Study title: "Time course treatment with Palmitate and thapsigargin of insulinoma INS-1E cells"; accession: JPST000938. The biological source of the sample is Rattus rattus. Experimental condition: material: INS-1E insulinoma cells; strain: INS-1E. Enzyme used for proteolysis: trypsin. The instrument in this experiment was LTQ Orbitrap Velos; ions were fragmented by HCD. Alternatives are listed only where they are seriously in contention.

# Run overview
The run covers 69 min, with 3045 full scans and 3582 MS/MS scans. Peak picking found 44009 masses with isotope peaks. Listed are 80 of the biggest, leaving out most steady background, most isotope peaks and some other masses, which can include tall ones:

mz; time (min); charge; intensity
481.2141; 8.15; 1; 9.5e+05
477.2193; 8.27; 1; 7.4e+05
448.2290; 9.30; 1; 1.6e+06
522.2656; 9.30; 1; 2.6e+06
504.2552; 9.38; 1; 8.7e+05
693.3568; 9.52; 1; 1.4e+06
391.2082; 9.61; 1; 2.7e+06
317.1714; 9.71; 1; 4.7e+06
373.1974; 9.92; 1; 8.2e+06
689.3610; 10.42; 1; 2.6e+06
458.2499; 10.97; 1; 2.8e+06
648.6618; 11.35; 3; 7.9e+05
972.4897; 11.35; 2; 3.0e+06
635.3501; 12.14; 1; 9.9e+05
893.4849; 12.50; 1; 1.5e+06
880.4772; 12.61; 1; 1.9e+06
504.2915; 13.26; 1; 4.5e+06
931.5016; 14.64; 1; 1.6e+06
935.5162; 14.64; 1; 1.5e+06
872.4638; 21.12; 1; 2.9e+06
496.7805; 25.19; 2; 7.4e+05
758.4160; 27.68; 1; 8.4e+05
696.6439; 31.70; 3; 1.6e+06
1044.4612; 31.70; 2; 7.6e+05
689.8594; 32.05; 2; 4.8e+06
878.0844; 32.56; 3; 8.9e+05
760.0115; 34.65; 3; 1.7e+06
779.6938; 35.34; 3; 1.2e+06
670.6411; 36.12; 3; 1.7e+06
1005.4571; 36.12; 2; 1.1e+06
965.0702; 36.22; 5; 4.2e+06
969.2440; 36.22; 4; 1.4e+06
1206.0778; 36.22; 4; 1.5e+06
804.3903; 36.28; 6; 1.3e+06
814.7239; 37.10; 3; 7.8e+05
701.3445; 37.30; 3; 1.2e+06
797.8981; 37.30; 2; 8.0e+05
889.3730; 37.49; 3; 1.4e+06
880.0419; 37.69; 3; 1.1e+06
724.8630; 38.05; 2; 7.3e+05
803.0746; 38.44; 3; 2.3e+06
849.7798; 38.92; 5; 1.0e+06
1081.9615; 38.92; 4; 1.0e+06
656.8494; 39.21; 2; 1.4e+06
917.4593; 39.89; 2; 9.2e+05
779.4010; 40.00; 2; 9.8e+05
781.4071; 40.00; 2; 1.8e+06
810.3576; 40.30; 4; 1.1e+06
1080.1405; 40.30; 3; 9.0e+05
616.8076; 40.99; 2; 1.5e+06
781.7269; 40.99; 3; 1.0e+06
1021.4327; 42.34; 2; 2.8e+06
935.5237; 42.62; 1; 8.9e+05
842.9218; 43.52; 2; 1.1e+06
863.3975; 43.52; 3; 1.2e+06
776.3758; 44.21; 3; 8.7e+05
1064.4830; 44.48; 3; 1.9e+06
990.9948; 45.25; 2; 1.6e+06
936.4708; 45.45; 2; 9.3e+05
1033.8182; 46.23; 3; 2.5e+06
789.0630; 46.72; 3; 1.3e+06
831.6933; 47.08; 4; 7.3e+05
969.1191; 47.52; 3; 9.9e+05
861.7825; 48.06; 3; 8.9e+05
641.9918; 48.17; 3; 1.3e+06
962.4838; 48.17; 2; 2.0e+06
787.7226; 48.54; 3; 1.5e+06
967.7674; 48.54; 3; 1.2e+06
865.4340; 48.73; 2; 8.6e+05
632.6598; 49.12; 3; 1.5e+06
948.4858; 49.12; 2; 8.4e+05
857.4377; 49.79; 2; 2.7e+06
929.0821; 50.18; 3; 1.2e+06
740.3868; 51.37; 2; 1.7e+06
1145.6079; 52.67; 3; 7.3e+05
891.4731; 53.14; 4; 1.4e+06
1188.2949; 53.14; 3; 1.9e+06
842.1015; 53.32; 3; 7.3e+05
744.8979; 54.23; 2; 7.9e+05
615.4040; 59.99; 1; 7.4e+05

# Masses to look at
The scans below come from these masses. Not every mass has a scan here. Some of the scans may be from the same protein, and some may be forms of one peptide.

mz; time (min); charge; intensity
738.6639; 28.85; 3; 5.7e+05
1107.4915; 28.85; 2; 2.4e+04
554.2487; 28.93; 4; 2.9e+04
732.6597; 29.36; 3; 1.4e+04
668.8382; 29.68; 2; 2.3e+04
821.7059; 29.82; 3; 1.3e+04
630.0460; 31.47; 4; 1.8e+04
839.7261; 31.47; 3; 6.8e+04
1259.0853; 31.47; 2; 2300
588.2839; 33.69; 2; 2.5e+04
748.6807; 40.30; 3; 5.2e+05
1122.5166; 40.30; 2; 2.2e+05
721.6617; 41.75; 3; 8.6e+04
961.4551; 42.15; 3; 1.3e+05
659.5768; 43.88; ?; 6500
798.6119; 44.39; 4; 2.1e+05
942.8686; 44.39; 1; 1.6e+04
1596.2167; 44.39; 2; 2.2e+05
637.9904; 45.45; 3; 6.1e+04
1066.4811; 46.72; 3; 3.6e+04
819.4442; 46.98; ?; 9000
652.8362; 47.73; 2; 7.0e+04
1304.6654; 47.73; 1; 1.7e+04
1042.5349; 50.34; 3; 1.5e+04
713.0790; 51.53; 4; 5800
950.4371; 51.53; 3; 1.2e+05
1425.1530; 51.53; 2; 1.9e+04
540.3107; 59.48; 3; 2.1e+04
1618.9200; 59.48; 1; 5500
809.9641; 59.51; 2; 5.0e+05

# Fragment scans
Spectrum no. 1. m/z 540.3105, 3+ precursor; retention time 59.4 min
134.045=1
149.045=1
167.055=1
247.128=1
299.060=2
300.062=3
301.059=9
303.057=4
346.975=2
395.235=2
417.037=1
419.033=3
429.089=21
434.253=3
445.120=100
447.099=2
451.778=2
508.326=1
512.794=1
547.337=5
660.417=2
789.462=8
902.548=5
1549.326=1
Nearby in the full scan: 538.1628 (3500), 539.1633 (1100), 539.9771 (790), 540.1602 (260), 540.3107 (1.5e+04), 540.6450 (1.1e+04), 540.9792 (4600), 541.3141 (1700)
Assigned peaks: y1 (134.045), y2 (247.128), b1 (434.253), b2 (547.337), b3 (660.417), b4 (789.462), b5 (902.548)
Leading candidate: (itraq8)-ELIEIISGAAALD (confidence 0.90)

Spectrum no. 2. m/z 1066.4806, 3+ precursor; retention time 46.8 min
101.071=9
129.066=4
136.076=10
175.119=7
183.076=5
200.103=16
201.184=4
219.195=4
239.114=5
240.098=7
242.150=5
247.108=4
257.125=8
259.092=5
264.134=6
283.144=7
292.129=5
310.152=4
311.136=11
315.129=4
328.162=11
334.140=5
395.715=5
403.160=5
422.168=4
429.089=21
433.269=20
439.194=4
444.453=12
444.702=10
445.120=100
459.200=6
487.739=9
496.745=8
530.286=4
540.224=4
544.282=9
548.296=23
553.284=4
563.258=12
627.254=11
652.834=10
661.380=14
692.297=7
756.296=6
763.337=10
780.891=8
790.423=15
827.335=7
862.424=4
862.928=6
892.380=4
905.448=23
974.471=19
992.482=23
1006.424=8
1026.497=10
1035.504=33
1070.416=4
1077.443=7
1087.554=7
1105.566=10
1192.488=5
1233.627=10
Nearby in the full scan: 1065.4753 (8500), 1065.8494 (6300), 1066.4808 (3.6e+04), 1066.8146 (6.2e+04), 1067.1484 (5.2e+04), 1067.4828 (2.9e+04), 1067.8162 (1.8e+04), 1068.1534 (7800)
Assigned peaks: imm Q (101.071), imm Y (136.076), y1 (175.119), internal ANE (315.129), internal QAQ (328.162), internal FAD (334.140), b1 (433.269), internal QYF (439.194), b2-18 (530.286), y3 (540.224), b2 (548.296), y4-64 (563.258), y4 (627.254), b3 (661.380), y5-64 (692.297), y5 (756.296), y6-64 (763.337), b4 (790.423), y6 (827.335), y7-64 (892.380), b5 (905.448), b6-18 (974.471), b6 (992.482), y8-64 (1006.424), y8 (1070.416), y9-64 (1077.443), b7-18 (1087.554), b7 (1105.566), y10-64 (1192.488), b8 (1233.627)
Leading candidate: (itraq8)-QDLEDSLQAQQYFADANEAESW(diox)M(ox)R (confidence 0.90)

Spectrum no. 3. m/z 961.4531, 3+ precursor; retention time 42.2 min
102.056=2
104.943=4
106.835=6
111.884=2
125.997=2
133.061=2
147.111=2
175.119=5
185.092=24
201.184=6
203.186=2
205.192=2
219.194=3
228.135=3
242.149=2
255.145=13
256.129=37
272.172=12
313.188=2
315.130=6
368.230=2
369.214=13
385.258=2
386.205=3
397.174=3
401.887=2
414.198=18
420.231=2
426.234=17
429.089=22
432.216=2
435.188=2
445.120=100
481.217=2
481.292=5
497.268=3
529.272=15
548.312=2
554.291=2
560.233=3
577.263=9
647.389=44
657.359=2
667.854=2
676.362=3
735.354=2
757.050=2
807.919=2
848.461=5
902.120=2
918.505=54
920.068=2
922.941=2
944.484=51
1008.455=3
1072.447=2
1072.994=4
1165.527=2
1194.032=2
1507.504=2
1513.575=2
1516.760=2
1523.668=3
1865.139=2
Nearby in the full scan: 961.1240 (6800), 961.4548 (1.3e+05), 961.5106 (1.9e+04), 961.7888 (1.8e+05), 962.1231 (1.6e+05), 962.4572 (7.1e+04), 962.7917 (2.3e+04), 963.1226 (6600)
Assigned peaks: imm E (102.056), y1 (175.119), b2 (185.092), a3 (228.135), internal ALG (242.149), b3 (256.129), internal AALG (313.188), b4 (369.214), y4-18 (414.198), b5 (426.234), y4 (432.216), y6^2 (481.292), b6 (497.268), y5 (529.272), b7 (554.291), y9-17^2 (667.854), y9^2 (676.362), y15^2 (1008.455)
Leading candidate: (ac)-AAALGAGGGAGAGDDDFDQFDK(itraq8)PGAER (confidence 0.90)

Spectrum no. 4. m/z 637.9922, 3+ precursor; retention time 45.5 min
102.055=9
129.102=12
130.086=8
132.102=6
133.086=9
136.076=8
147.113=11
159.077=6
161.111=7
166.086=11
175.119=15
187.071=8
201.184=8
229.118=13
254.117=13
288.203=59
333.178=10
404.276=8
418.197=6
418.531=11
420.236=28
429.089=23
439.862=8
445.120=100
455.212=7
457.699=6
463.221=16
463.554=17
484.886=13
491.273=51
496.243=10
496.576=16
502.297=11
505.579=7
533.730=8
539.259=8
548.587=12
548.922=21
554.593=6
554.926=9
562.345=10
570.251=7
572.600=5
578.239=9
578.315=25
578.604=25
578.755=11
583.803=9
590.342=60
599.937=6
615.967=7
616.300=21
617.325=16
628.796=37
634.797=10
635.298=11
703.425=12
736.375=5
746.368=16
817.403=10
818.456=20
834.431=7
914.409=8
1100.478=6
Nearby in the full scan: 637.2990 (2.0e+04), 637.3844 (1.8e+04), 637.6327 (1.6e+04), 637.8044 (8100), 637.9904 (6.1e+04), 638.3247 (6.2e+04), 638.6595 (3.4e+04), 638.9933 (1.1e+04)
Assigned peaks: none made
Leading candidate: none found

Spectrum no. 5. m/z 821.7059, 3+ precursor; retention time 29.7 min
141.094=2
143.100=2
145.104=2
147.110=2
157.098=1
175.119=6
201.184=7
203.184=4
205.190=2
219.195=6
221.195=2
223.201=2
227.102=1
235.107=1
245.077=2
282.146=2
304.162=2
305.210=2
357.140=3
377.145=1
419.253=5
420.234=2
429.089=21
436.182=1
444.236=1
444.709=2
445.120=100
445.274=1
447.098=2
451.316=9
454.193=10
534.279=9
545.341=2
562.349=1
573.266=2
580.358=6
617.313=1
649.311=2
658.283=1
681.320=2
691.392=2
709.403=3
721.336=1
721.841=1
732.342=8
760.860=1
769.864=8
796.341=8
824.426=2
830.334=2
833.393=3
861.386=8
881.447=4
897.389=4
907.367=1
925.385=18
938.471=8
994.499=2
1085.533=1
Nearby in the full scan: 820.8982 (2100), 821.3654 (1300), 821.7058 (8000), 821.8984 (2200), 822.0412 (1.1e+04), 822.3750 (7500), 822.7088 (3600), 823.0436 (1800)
Assigned peaks: internal PPS (282.146), tag ion (305.210), internal PSGD (357.140), internal GDFG (377.145), b1 (419.253), y1 (451.316), internal PPSGD (454.193), b2 (534.279), y2-18 (562.349), y2 (580.358), b3-64 (617.313), b3 (681.320), y3-18 (691.392), y3 (709.403), y11^2 (721.336), y11^2 13C (721.841), b4-64 (732.342), y12-18^2 (760.860), y12^2 (769.864), b4 (796.341), y4 (824.426), b5-64 (861.386), y5 (881.447), a5 (897.389), b5-18 (907.367), b5 (925.385), y6 (938.471), y7 (1085.533)
Leading candidate: (itraq8)-NDM(ox)DEPPSGDFGGDEEK(itraq8) (confidence 0.99)

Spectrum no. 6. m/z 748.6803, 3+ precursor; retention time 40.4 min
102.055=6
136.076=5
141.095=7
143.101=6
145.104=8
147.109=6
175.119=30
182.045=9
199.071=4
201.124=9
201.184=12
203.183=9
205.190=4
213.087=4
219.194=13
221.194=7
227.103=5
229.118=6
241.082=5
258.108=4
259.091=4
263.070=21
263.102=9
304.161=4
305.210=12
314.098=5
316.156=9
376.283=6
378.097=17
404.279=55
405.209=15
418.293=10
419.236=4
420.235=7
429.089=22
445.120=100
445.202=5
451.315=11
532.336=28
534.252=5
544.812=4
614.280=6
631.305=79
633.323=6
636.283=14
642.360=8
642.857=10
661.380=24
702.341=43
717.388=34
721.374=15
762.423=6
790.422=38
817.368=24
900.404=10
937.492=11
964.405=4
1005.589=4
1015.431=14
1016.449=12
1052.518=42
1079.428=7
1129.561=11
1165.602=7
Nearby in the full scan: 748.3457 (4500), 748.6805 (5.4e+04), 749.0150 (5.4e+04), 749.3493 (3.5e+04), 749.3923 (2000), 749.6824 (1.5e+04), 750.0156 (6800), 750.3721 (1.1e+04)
Assigned peaks: imm E (102.055), y1 (175.119), internal DI-28 (201.124), internal PE (227.103), internal DI (229.118), internal EE-18 (241.082), internal QE (258.108), internal EE (259.091), internal DM(ox) (263.070), internal FD (263.102), y2 (304.161), tag ion (305.210), y5^2 (316.156), a1 (376.283), internal DM(ox)D (378.097), b1 (404.279), y3 (405.209), b2 (532.336), y4 (534.252), y5-17 (614.280), y5 (631.305), b3 (661.380), y6 (702.341), a4 (762.423), b4 (790.422), y7 (817.368), y8-64 (900.404), b5 (937.492), y8 (964.405), y9-64 (1015.431), y9-64 13C (1016.449), b6 (1052.518), y9 (1079.428), b7 (1165.602)
Leading candidate: (itraq8)-VQEEFDIDM(ox)DAPETER (confidence 0.99)

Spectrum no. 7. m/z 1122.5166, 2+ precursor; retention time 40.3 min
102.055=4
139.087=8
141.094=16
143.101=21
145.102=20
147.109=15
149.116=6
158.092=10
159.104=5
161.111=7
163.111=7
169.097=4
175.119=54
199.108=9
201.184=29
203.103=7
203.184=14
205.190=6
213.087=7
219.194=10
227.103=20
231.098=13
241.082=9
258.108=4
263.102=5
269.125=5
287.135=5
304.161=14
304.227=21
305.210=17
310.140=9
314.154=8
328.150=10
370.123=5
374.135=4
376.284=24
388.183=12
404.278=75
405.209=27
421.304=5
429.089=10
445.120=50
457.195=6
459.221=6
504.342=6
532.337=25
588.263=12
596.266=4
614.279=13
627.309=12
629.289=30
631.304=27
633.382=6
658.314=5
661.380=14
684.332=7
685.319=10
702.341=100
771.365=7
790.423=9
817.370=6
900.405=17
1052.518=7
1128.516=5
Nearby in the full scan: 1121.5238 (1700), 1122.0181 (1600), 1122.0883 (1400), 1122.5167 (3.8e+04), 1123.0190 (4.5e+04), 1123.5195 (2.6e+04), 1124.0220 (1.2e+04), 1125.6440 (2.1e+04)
Same neutral mass as scan 6, at another charge and at about the same time. The peaks in common include that scan's b4, b6, y1, y2, y3, y5, y6 and y7.
Assigned peaks: imm E (102.055), y1-17 (158.092), internal AP (169.097), y1 (175.119), internal PE-28 (199.108), internal ET-28 (203.103), internal ET-18 (213.087), internal PE (227.103), internal ET (231.098), internal QE (258.108), internal FD (263.102), y2-17 (287.135), y2 (304.161), tag ion (305.210), internal PET-18 (310.140), internal PET (328.150), a1 (376.284), y3-17 (388.183), b1 (404.278), y3 (405.209), internal PETE (457.195), a2 (504.342), b2 (532.337), y5-17 (614.279), y5 (631.304), a3 (633.382), b3 (661.380), y6-18 (684.332), y6-17 (685.319), y6 (702.341), b4 (790.423), y7 (817.370), y8-64 (900.405), b6 (1052.518), y10-64 (1128.516)
Leading candidate: (itraq8)-VQEEFDIDM(ox)DAPETER (confidence 0.99)

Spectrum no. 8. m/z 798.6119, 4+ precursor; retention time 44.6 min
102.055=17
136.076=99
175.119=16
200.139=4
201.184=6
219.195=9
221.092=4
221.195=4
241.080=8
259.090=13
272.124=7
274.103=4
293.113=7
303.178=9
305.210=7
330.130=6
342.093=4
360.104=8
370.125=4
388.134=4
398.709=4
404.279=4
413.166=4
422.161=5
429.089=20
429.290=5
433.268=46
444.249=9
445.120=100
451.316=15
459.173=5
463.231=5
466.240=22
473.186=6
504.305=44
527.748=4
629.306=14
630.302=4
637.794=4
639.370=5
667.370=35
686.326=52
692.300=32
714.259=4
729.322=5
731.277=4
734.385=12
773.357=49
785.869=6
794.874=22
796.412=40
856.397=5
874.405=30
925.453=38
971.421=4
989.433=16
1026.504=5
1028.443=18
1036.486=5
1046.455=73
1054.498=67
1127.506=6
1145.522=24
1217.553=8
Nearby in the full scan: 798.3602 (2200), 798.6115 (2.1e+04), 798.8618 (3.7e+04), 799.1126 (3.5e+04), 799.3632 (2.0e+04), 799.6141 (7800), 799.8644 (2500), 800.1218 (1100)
Assigned peaks: imm E (102.055), imm Y (136.076), y1 (175.119), internal YG (221.092), internal EE-18 (241.080), internal EE (259.090), internal VGD (272.124), internal GDT (274.103), internal YE (293.113), y2 (303.178), tag ion (305.210), internal DDV (330.130), internal EDD-18 (342.093), internal EDD (360.104), internal EEE-18 (370.125), internal EEE (388.134), internal YEE (422.161), b1 (433.268), internal EDDV (459.173), y3 (466.240), internal LEDD (473.186), b2 (504.305), y4 (629.306), y4 13C (630.302), a3 (639.370), b3 (667.370), y5 (686.326), y6 (773.357), b4 (796.412), y7-18 (856.397), y7 (874.405), b5 (925.453), y8-18 (971.421), y8 (989.433), a6 (1026.504), y9-18 (1028.443), b6-18 (1036.486), y9 (1046.455), b6 (1054.498), y10-18 (1127.506), y10 (1145.522), b7 (1217.553)
Leading candidate: (itraq8)-QAYEEEYGSNLEDDVVGDTSGYYQR (confidence 0.99)

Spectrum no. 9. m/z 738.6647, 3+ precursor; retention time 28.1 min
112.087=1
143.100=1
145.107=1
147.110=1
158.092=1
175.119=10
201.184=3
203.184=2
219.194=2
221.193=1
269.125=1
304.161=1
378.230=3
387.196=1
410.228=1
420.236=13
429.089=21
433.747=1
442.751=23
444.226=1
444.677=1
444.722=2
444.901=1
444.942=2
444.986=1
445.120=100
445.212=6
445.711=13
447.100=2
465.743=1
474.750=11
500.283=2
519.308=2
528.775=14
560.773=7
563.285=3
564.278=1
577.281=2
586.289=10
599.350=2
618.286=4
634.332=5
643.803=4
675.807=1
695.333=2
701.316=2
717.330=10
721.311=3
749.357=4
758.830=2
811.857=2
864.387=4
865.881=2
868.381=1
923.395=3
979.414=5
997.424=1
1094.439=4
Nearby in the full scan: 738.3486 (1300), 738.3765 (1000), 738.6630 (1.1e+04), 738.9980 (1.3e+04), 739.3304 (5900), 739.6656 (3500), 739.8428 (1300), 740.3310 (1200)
Assigned peaks: imm R-17 (112.087), y1-17 (158.092), y1 (175.119), y2 (304.161), y6-64^2 (378.230), y3-64 (387.196), y6^2 (410.228), b1 (420.236), y7-64^2 (442.751), y7-18^2 (465.743), y7^2 (474.750), y4-64 (500.283), b2 (519.308), y9-64^2 (528.775), y9^2 (560.773), y4 (564.278), y10-64^2 (586.289), y5-64 (599.350), y10^2 (618.286), b3 (634.332), y11-64^2 (643.803), y11^2 (675.807), precursor-64^3 (717.330), b4 (749.357), b5 (864.387), b6 (979.414), b7 (1094.439)
Leading candidate: (itraq8)-DVDDDDDGDERVLM(ox)ER (confidence 0.99)

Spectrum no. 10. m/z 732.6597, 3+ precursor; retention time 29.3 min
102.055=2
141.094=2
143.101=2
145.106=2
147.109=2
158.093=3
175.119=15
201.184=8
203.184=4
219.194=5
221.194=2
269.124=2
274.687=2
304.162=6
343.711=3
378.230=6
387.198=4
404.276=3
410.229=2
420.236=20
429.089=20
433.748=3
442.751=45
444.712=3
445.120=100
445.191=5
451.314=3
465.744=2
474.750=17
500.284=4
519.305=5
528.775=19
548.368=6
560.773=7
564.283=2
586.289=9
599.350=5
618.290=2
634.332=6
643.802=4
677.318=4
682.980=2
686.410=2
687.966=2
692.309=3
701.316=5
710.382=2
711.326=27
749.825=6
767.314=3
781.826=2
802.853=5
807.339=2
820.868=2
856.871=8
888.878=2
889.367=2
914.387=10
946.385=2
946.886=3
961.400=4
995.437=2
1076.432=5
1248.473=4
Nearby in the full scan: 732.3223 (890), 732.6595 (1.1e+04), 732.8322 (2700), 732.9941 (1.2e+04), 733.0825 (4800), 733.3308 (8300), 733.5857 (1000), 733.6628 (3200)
Assigned peaks: imm E (102.055), y1-17 (158.093), y1 (175.119), y2 (304.162), y6-64^2 (378.230), y3-64 (387.198), y6^2 (410.229), b1 (420.236), y7-64^2 (442.751), y7-18^2 (465.744), y7^2 (474.750), y4-64 (500.284), b2 (519.305), y9-64^2 (528.775), y9^2 (560.773), y4 (564.283), y10-64^2 (586.289), y5-64 (599.350), y10^2 (618.290), b3 (634.332), precursor-64^3 (711.326), y13-64^2 (749.825), b11^2 (767.314), y13^2 (781.826), y15-64^2 (856.871), y15^2 (888.878), y15^2 13C (889.367), b6 (961.400), b7 (1076.432), b9 (1248.473)
Leading candidate: (itraq8)-DVDDD(-h2o)DDGDERVLM(ox)ER (confidence 0.30); or (itraq8)-DVDD(-h2o)DDDGDERVLM(ox)ER (confidence 0.30); or (itraq8)-DVDDDD(-h2o)DGDERVLM(ox)ER (confidence 0.30)
The doubt is over which residue is modified.

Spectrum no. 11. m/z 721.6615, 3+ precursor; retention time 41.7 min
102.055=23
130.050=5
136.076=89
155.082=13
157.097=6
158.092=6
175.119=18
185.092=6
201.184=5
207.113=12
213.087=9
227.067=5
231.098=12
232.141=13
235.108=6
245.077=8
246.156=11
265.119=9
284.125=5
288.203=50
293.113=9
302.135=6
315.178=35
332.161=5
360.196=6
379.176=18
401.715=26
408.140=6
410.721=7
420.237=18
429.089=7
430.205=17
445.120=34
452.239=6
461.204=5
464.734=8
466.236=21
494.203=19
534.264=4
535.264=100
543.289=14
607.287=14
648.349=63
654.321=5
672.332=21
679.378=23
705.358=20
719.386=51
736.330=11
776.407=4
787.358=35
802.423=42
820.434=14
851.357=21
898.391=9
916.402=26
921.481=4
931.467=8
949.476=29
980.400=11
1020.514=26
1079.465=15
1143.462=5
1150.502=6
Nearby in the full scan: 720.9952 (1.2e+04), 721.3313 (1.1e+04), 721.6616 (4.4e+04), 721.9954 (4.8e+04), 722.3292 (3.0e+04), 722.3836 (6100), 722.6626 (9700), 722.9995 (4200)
Assigned peaks: imm E (102.055), imm Y (136.076), y1-17 (158.092), y1 (175.119), internal AY-28 (207.113), internal TE-18 (213.087), internal ED-18 (227.067), internal TE (231.098), y2 (232.141), internal AY (235.108), internal ED (245.077), internal YE-28 (265.119), internal ATE-18 (284.125), internal YE (293.113), internal ATE (302.135), y3-64 (315.178), y3 (379.176), internal YED (408.140), b1 (420.237), y4-64 (430.205), y4 (494.203), b2 (535.264), y5-64 (543.289), y5 (607.287), b3 (648.349), y6-64 (672.332), b4 (719.386), y6 (736.330), y7-64 (787.358), b5-18 (802.423), b5 (820.434), y7 (851.357), y8-64 (916.402), a6 (921.481), b6-18 (931.467), b6 (949.476), y8 (980.400), b7 (1020.514), y9-64 (1079.465), y9 (1143.462), y10-64 (1150.502)
Leading candidate: (itraq8)-DDIATEAYEDELDM(ox)GR (confidence 0.99)

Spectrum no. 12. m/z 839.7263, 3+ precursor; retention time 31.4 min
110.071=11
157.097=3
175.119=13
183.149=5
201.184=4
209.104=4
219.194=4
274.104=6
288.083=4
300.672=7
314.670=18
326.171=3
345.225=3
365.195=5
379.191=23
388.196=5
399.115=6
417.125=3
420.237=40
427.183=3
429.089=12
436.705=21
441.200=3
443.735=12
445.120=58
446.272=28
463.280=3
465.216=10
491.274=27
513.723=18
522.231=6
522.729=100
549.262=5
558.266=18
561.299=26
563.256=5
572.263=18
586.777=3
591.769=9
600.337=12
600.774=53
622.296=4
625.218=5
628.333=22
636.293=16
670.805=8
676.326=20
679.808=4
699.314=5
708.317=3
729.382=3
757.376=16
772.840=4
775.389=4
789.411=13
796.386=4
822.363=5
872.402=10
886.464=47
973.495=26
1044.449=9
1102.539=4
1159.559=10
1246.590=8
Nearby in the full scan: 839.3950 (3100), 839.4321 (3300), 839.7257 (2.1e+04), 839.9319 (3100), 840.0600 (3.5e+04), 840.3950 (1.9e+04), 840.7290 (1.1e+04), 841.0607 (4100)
Assigned peaks: imm H (110.071), internal VG (157.097), y1 (175.119), internal AH (209.104), internal SGE (274.104), internal N(deam)GD (288.083), b3^2 (314.670), internal PLD (326.171), y3 (345.225), b4^2 (379.191), internal EN(deam)GD (417.125), b1 (420.237), b5^2 (436.705), internal PLDD (441.200), y8^2 (443.735), y4 (446.272), a2 (463.280), b6^2 (465.216), b2 (491.274), b7-18^2 (513.723), b7^2 (522.729), y5 (561.299), b8-18^2 (563.256), b8^2 (572.263), b9-18^2 (591.769), a3 (600.337), b9^2 (600.774), b3 (628.333), b10^2 (636.293), b11-18^2 (670.805), y6 (676.326), b11^2 (679.808), b12-18^2 (699.314), b12^2 (708.317), a4 (729.382), b4 (757.376), b13^2 (772.840), y7 (789.411), b5 (872.402), y8 (886.464), y9 (973.495), b7 (1044.449), y10 (1102.539), y11 (1159.559), y12 (1246.590)
Leading candidate: (itraq8)-DAHEN(deam)GDVGASGESPLDDTAVR (confidence 0.99)

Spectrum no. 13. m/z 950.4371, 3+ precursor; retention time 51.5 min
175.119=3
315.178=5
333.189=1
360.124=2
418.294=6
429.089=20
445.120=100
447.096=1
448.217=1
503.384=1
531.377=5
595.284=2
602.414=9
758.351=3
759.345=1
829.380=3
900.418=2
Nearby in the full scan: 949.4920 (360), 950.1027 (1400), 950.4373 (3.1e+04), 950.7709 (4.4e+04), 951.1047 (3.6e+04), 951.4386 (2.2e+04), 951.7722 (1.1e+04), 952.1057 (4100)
Assigned peaks: y1 (175.119), y3-18 (315.178), y3 (333.189), internal PDM(ox) (360.124), b1 (418.294), y4 (448.217), a2 (503.384), b2 (531.377), y5 (595.284), b3 (602.414), y6 (758.351), y6 13C (759.345), y7 (829.380), y8 (900.418)
Leading candidate: (itraq8)-LLAPDM(ox)FTESDDM(ox)FAAYFDSAR (confidence 0.90)

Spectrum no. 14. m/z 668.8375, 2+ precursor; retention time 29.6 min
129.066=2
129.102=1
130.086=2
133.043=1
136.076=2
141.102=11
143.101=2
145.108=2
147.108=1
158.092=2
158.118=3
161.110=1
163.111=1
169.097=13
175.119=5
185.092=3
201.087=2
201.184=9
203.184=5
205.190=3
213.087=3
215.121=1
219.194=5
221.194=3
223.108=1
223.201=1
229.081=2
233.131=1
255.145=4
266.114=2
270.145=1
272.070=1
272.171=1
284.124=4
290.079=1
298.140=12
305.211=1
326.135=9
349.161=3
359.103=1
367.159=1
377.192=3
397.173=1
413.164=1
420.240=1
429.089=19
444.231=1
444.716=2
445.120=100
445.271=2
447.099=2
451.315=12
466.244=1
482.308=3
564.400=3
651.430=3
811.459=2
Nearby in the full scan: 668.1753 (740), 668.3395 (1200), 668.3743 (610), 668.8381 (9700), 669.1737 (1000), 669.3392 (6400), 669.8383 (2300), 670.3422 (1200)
Assigned peaks: imm C(cam) (133.043), a2 (201.087), b2 (229.081), a3 (298.140), tag ion (305.211), b3 (326.135), b4 (397.173), y1 (451.315), y2 (564.400), y3 (651.430), y4 (811.459)
Leading candidate: (ac)-ADPAEC(cam)SIK(itraq8) (confidence 0.99)

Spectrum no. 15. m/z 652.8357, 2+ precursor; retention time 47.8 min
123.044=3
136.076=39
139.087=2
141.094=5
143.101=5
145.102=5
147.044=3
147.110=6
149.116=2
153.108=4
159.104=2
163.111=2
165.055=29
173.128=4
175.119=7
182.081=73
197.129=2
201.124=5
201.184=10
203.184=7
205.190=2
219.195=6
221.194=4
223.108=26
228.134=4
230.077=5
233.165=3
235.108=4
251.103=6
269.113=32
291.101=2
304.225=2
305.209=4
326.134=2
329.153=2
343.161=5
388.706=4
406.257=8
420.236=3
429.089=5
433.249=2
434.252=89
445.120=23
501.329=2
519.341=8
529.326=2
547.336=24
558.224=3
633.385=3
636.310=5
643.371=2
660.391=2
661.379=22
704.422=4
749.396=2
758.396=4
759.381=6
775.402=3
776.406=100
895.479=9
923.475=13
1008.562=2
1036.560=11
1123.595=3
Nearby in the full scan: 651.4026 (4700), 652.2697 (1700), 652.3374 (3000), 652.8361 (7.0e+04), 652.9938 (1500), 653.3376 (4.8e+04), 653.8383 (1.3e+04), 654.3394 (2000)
Assigned peaks: imm Y (136.076), internal IS-28 (173.128), y1 (182.081), internal IS (201.124), internal LN (228.134), internal ND (230.077), y2-18 (251.103), y2 (269.113), tag ion (305.209), internal LND (343.161), a1 (406.257), b1 (434.252), a2 (519.341), b2-18 (529.326), b2 (547.336), a3 (633.385), b3-18 (643.371), b3 (661.379), b4-18 (758.396), b4-17 (759.381), b4 (776.406), a5 (895.479), b5 (923.475), a6 (1008.562), b6 (1036.560), b7 (1123.595)
Leading candidate: (itraq8)-ELNDFISY (confidence 0.99)

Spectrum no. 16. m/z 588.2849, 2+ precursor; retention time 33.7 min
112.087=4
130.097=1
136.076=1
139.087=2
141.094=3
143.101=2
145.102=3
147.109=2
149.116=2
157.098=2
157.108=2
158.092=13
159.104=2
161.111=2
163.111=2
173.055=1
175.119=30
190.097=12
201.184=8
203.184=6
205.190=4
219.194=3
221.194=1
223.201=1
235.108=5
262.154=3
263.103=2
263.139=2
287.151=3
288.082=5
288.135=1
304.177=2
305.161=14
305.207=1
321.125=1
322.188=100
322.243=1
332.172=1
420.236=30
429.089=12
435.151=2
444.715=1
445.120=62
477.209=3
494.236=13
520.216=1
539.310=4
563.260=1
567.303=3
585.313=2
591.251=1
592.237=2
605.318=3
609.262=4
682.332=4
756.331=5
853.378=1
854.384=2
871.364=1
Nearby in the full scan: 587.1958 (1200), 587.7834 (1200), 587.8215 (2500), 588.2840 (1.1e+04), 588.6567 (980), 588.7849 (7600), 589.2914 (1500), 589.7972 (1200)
Assigned peaks: imm R-17 (112.087), y1-18 (157.108), y1-17 (158.092), internal N(deam)G (173.055), y1 (175.119), internal FN(deam)-28 (235.108), internal FN(deam) (263.103), internal N(deam)GD (288.082), y2-18 (304.177), y2-17 (305.161), tag ion (305.207), y2 (322.188), b1 (420.236), internal FN(deam)GD (435.151), y4-17 (477.209), y4 (494.236), a2 (539.310), b2 (567.303), y5-18 (591.251), y5-17 (592.237), y5 (609.262), b3 (682.332), y6 (756.331), b5 (854.384)
Leading candidate: (itraq8)-DFN(deam)GDFR (confidence 0.99)

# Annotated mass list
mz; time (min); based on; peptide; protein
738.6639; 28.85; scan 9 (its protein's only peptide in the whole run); (itraq8)-DVDDDDDGDERVLM(ox)ER; Abcf1 (rests on one peptide)
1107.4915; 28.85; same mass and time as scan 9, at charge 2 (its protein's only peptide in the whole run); (itraq8)-DVDDDDDGDERVLM(ox)ER; Abcf1 (rests on one peptide)
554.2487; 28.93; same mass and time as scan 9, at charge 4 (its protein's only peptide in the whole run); (itraq8)-DVDDDDDGDERVLM(ox)ER; Abcf1 (rests on one peptide)
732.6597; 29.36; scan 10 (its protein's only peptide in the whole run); (itraq8)-DVDDD(-h2o)DDGDERVLM(ox)ER (site uncertain); Abcf1 (rests on one peptide)
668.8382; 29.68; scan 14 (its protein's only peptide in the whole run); (ac)-ADPAEC(cam)SIK(itraq8); Kif5c (rests on one peptide)
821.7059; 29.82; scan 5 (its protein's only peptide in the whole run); (itraq8)-NDM(ox)DEPPSGDFGGDEEK(itraq8); Chd4 (rests on one peptide)
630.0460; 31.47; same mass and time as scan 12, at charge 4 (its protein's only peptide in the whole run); (itraq8)-DAHEN(deam)GDVGASGESPLDDTAVR; Gopc (rests on one peptide)
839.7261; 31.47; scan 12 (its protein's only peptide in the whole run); (itraq8)-DAHEN(deam)GDVGASGESPLDDTAVR; Gopc (rests on one peptide)
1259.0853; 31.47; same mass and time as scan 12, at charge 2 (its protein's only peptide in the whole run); (itraq8)-DAHEN(deam)GDVGASGESPLDDTAVR; Gopc (rests on one peptide)
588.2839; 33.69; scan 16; (itraq8)-DFN(deam)GDFR; Sec23b
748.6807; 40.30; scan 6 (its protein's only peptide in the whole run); (itraq8)-VQEEFDIDM(ox)DAPETER; Pcp4 (rests on one peptide)
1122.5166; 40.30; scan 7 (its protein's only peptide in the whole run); (itraq8)-VQEEFDIDM(ox)DAPETER; Pcp4 (rests on one peptide)
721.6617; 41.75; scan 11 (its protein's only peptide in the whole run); (itraq8)-DDIATEAYEDELDM(ox)GR; Gpr158 (rests on one peptide)
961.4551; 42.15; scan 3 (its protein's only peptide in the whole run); (ac)-AAALGAGGGAGAGDDDFDQFDK(itraq8)PGAER; Rbm33 (rests on one peptide)
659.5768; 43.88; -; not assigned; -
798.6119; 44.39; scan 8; (itraq8)-QAYEEEYGSNLEDDVVGDTSGYYQR; Anxa5
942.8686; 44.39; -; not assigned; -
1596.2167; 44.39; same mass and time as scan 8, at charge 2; (itraq8)-QAYEEEYGSNLEDDVVGDTSGYYQR; Anxa5
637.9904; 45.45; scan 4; not assigned; -
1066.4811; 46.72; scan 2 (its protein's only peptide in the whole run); (itraq8)-QDLEDSLQAQQYFADANEAESW(diox)M(ox)R; Sptan1 (rests on one peptide)
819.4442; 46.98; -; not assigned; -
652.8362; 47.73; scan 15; (itraq8)-ELNDFISY; Pdia3
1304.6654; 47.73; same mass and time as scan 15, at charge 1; (itraq8)-ELNDFISY; Pdia3
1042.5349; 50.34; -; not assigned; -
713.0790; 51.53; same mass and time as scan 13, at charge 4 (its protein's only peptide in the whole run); (itraq8)-LLAPDM(ox)FTESDDM(ox)FAAYFDSAR; Prp4k (rests on one peptide)
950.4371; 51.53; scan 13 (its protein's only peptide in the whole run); (itraq8)-LLAPDM(ox)FTESDDM(ox)FAAYFDSAR; Prp4k (rests on one peptide)
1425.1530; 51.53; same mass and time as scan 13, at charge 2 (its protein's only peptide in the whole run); (itraq8)-LLAPDM(ox)FTESDDM(ox)FAAYFDSAR; Prp4k (rests on one peptide)
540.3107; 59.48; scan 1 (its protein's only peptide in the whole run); (itraq8)-ELIEIISGAAALD; Atp5f1c (rests on one peptide)
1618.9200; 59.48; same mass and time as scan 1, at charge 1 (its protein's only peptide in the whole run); (itraq8)-ELIEIISGAAALD; Atp5f1c (rests on one peptide)
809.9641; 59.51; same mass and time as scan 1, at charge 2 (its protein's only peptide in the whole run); (itraq8)-ELIEIISGAAALD; Atp5f1c (rests on one peptide)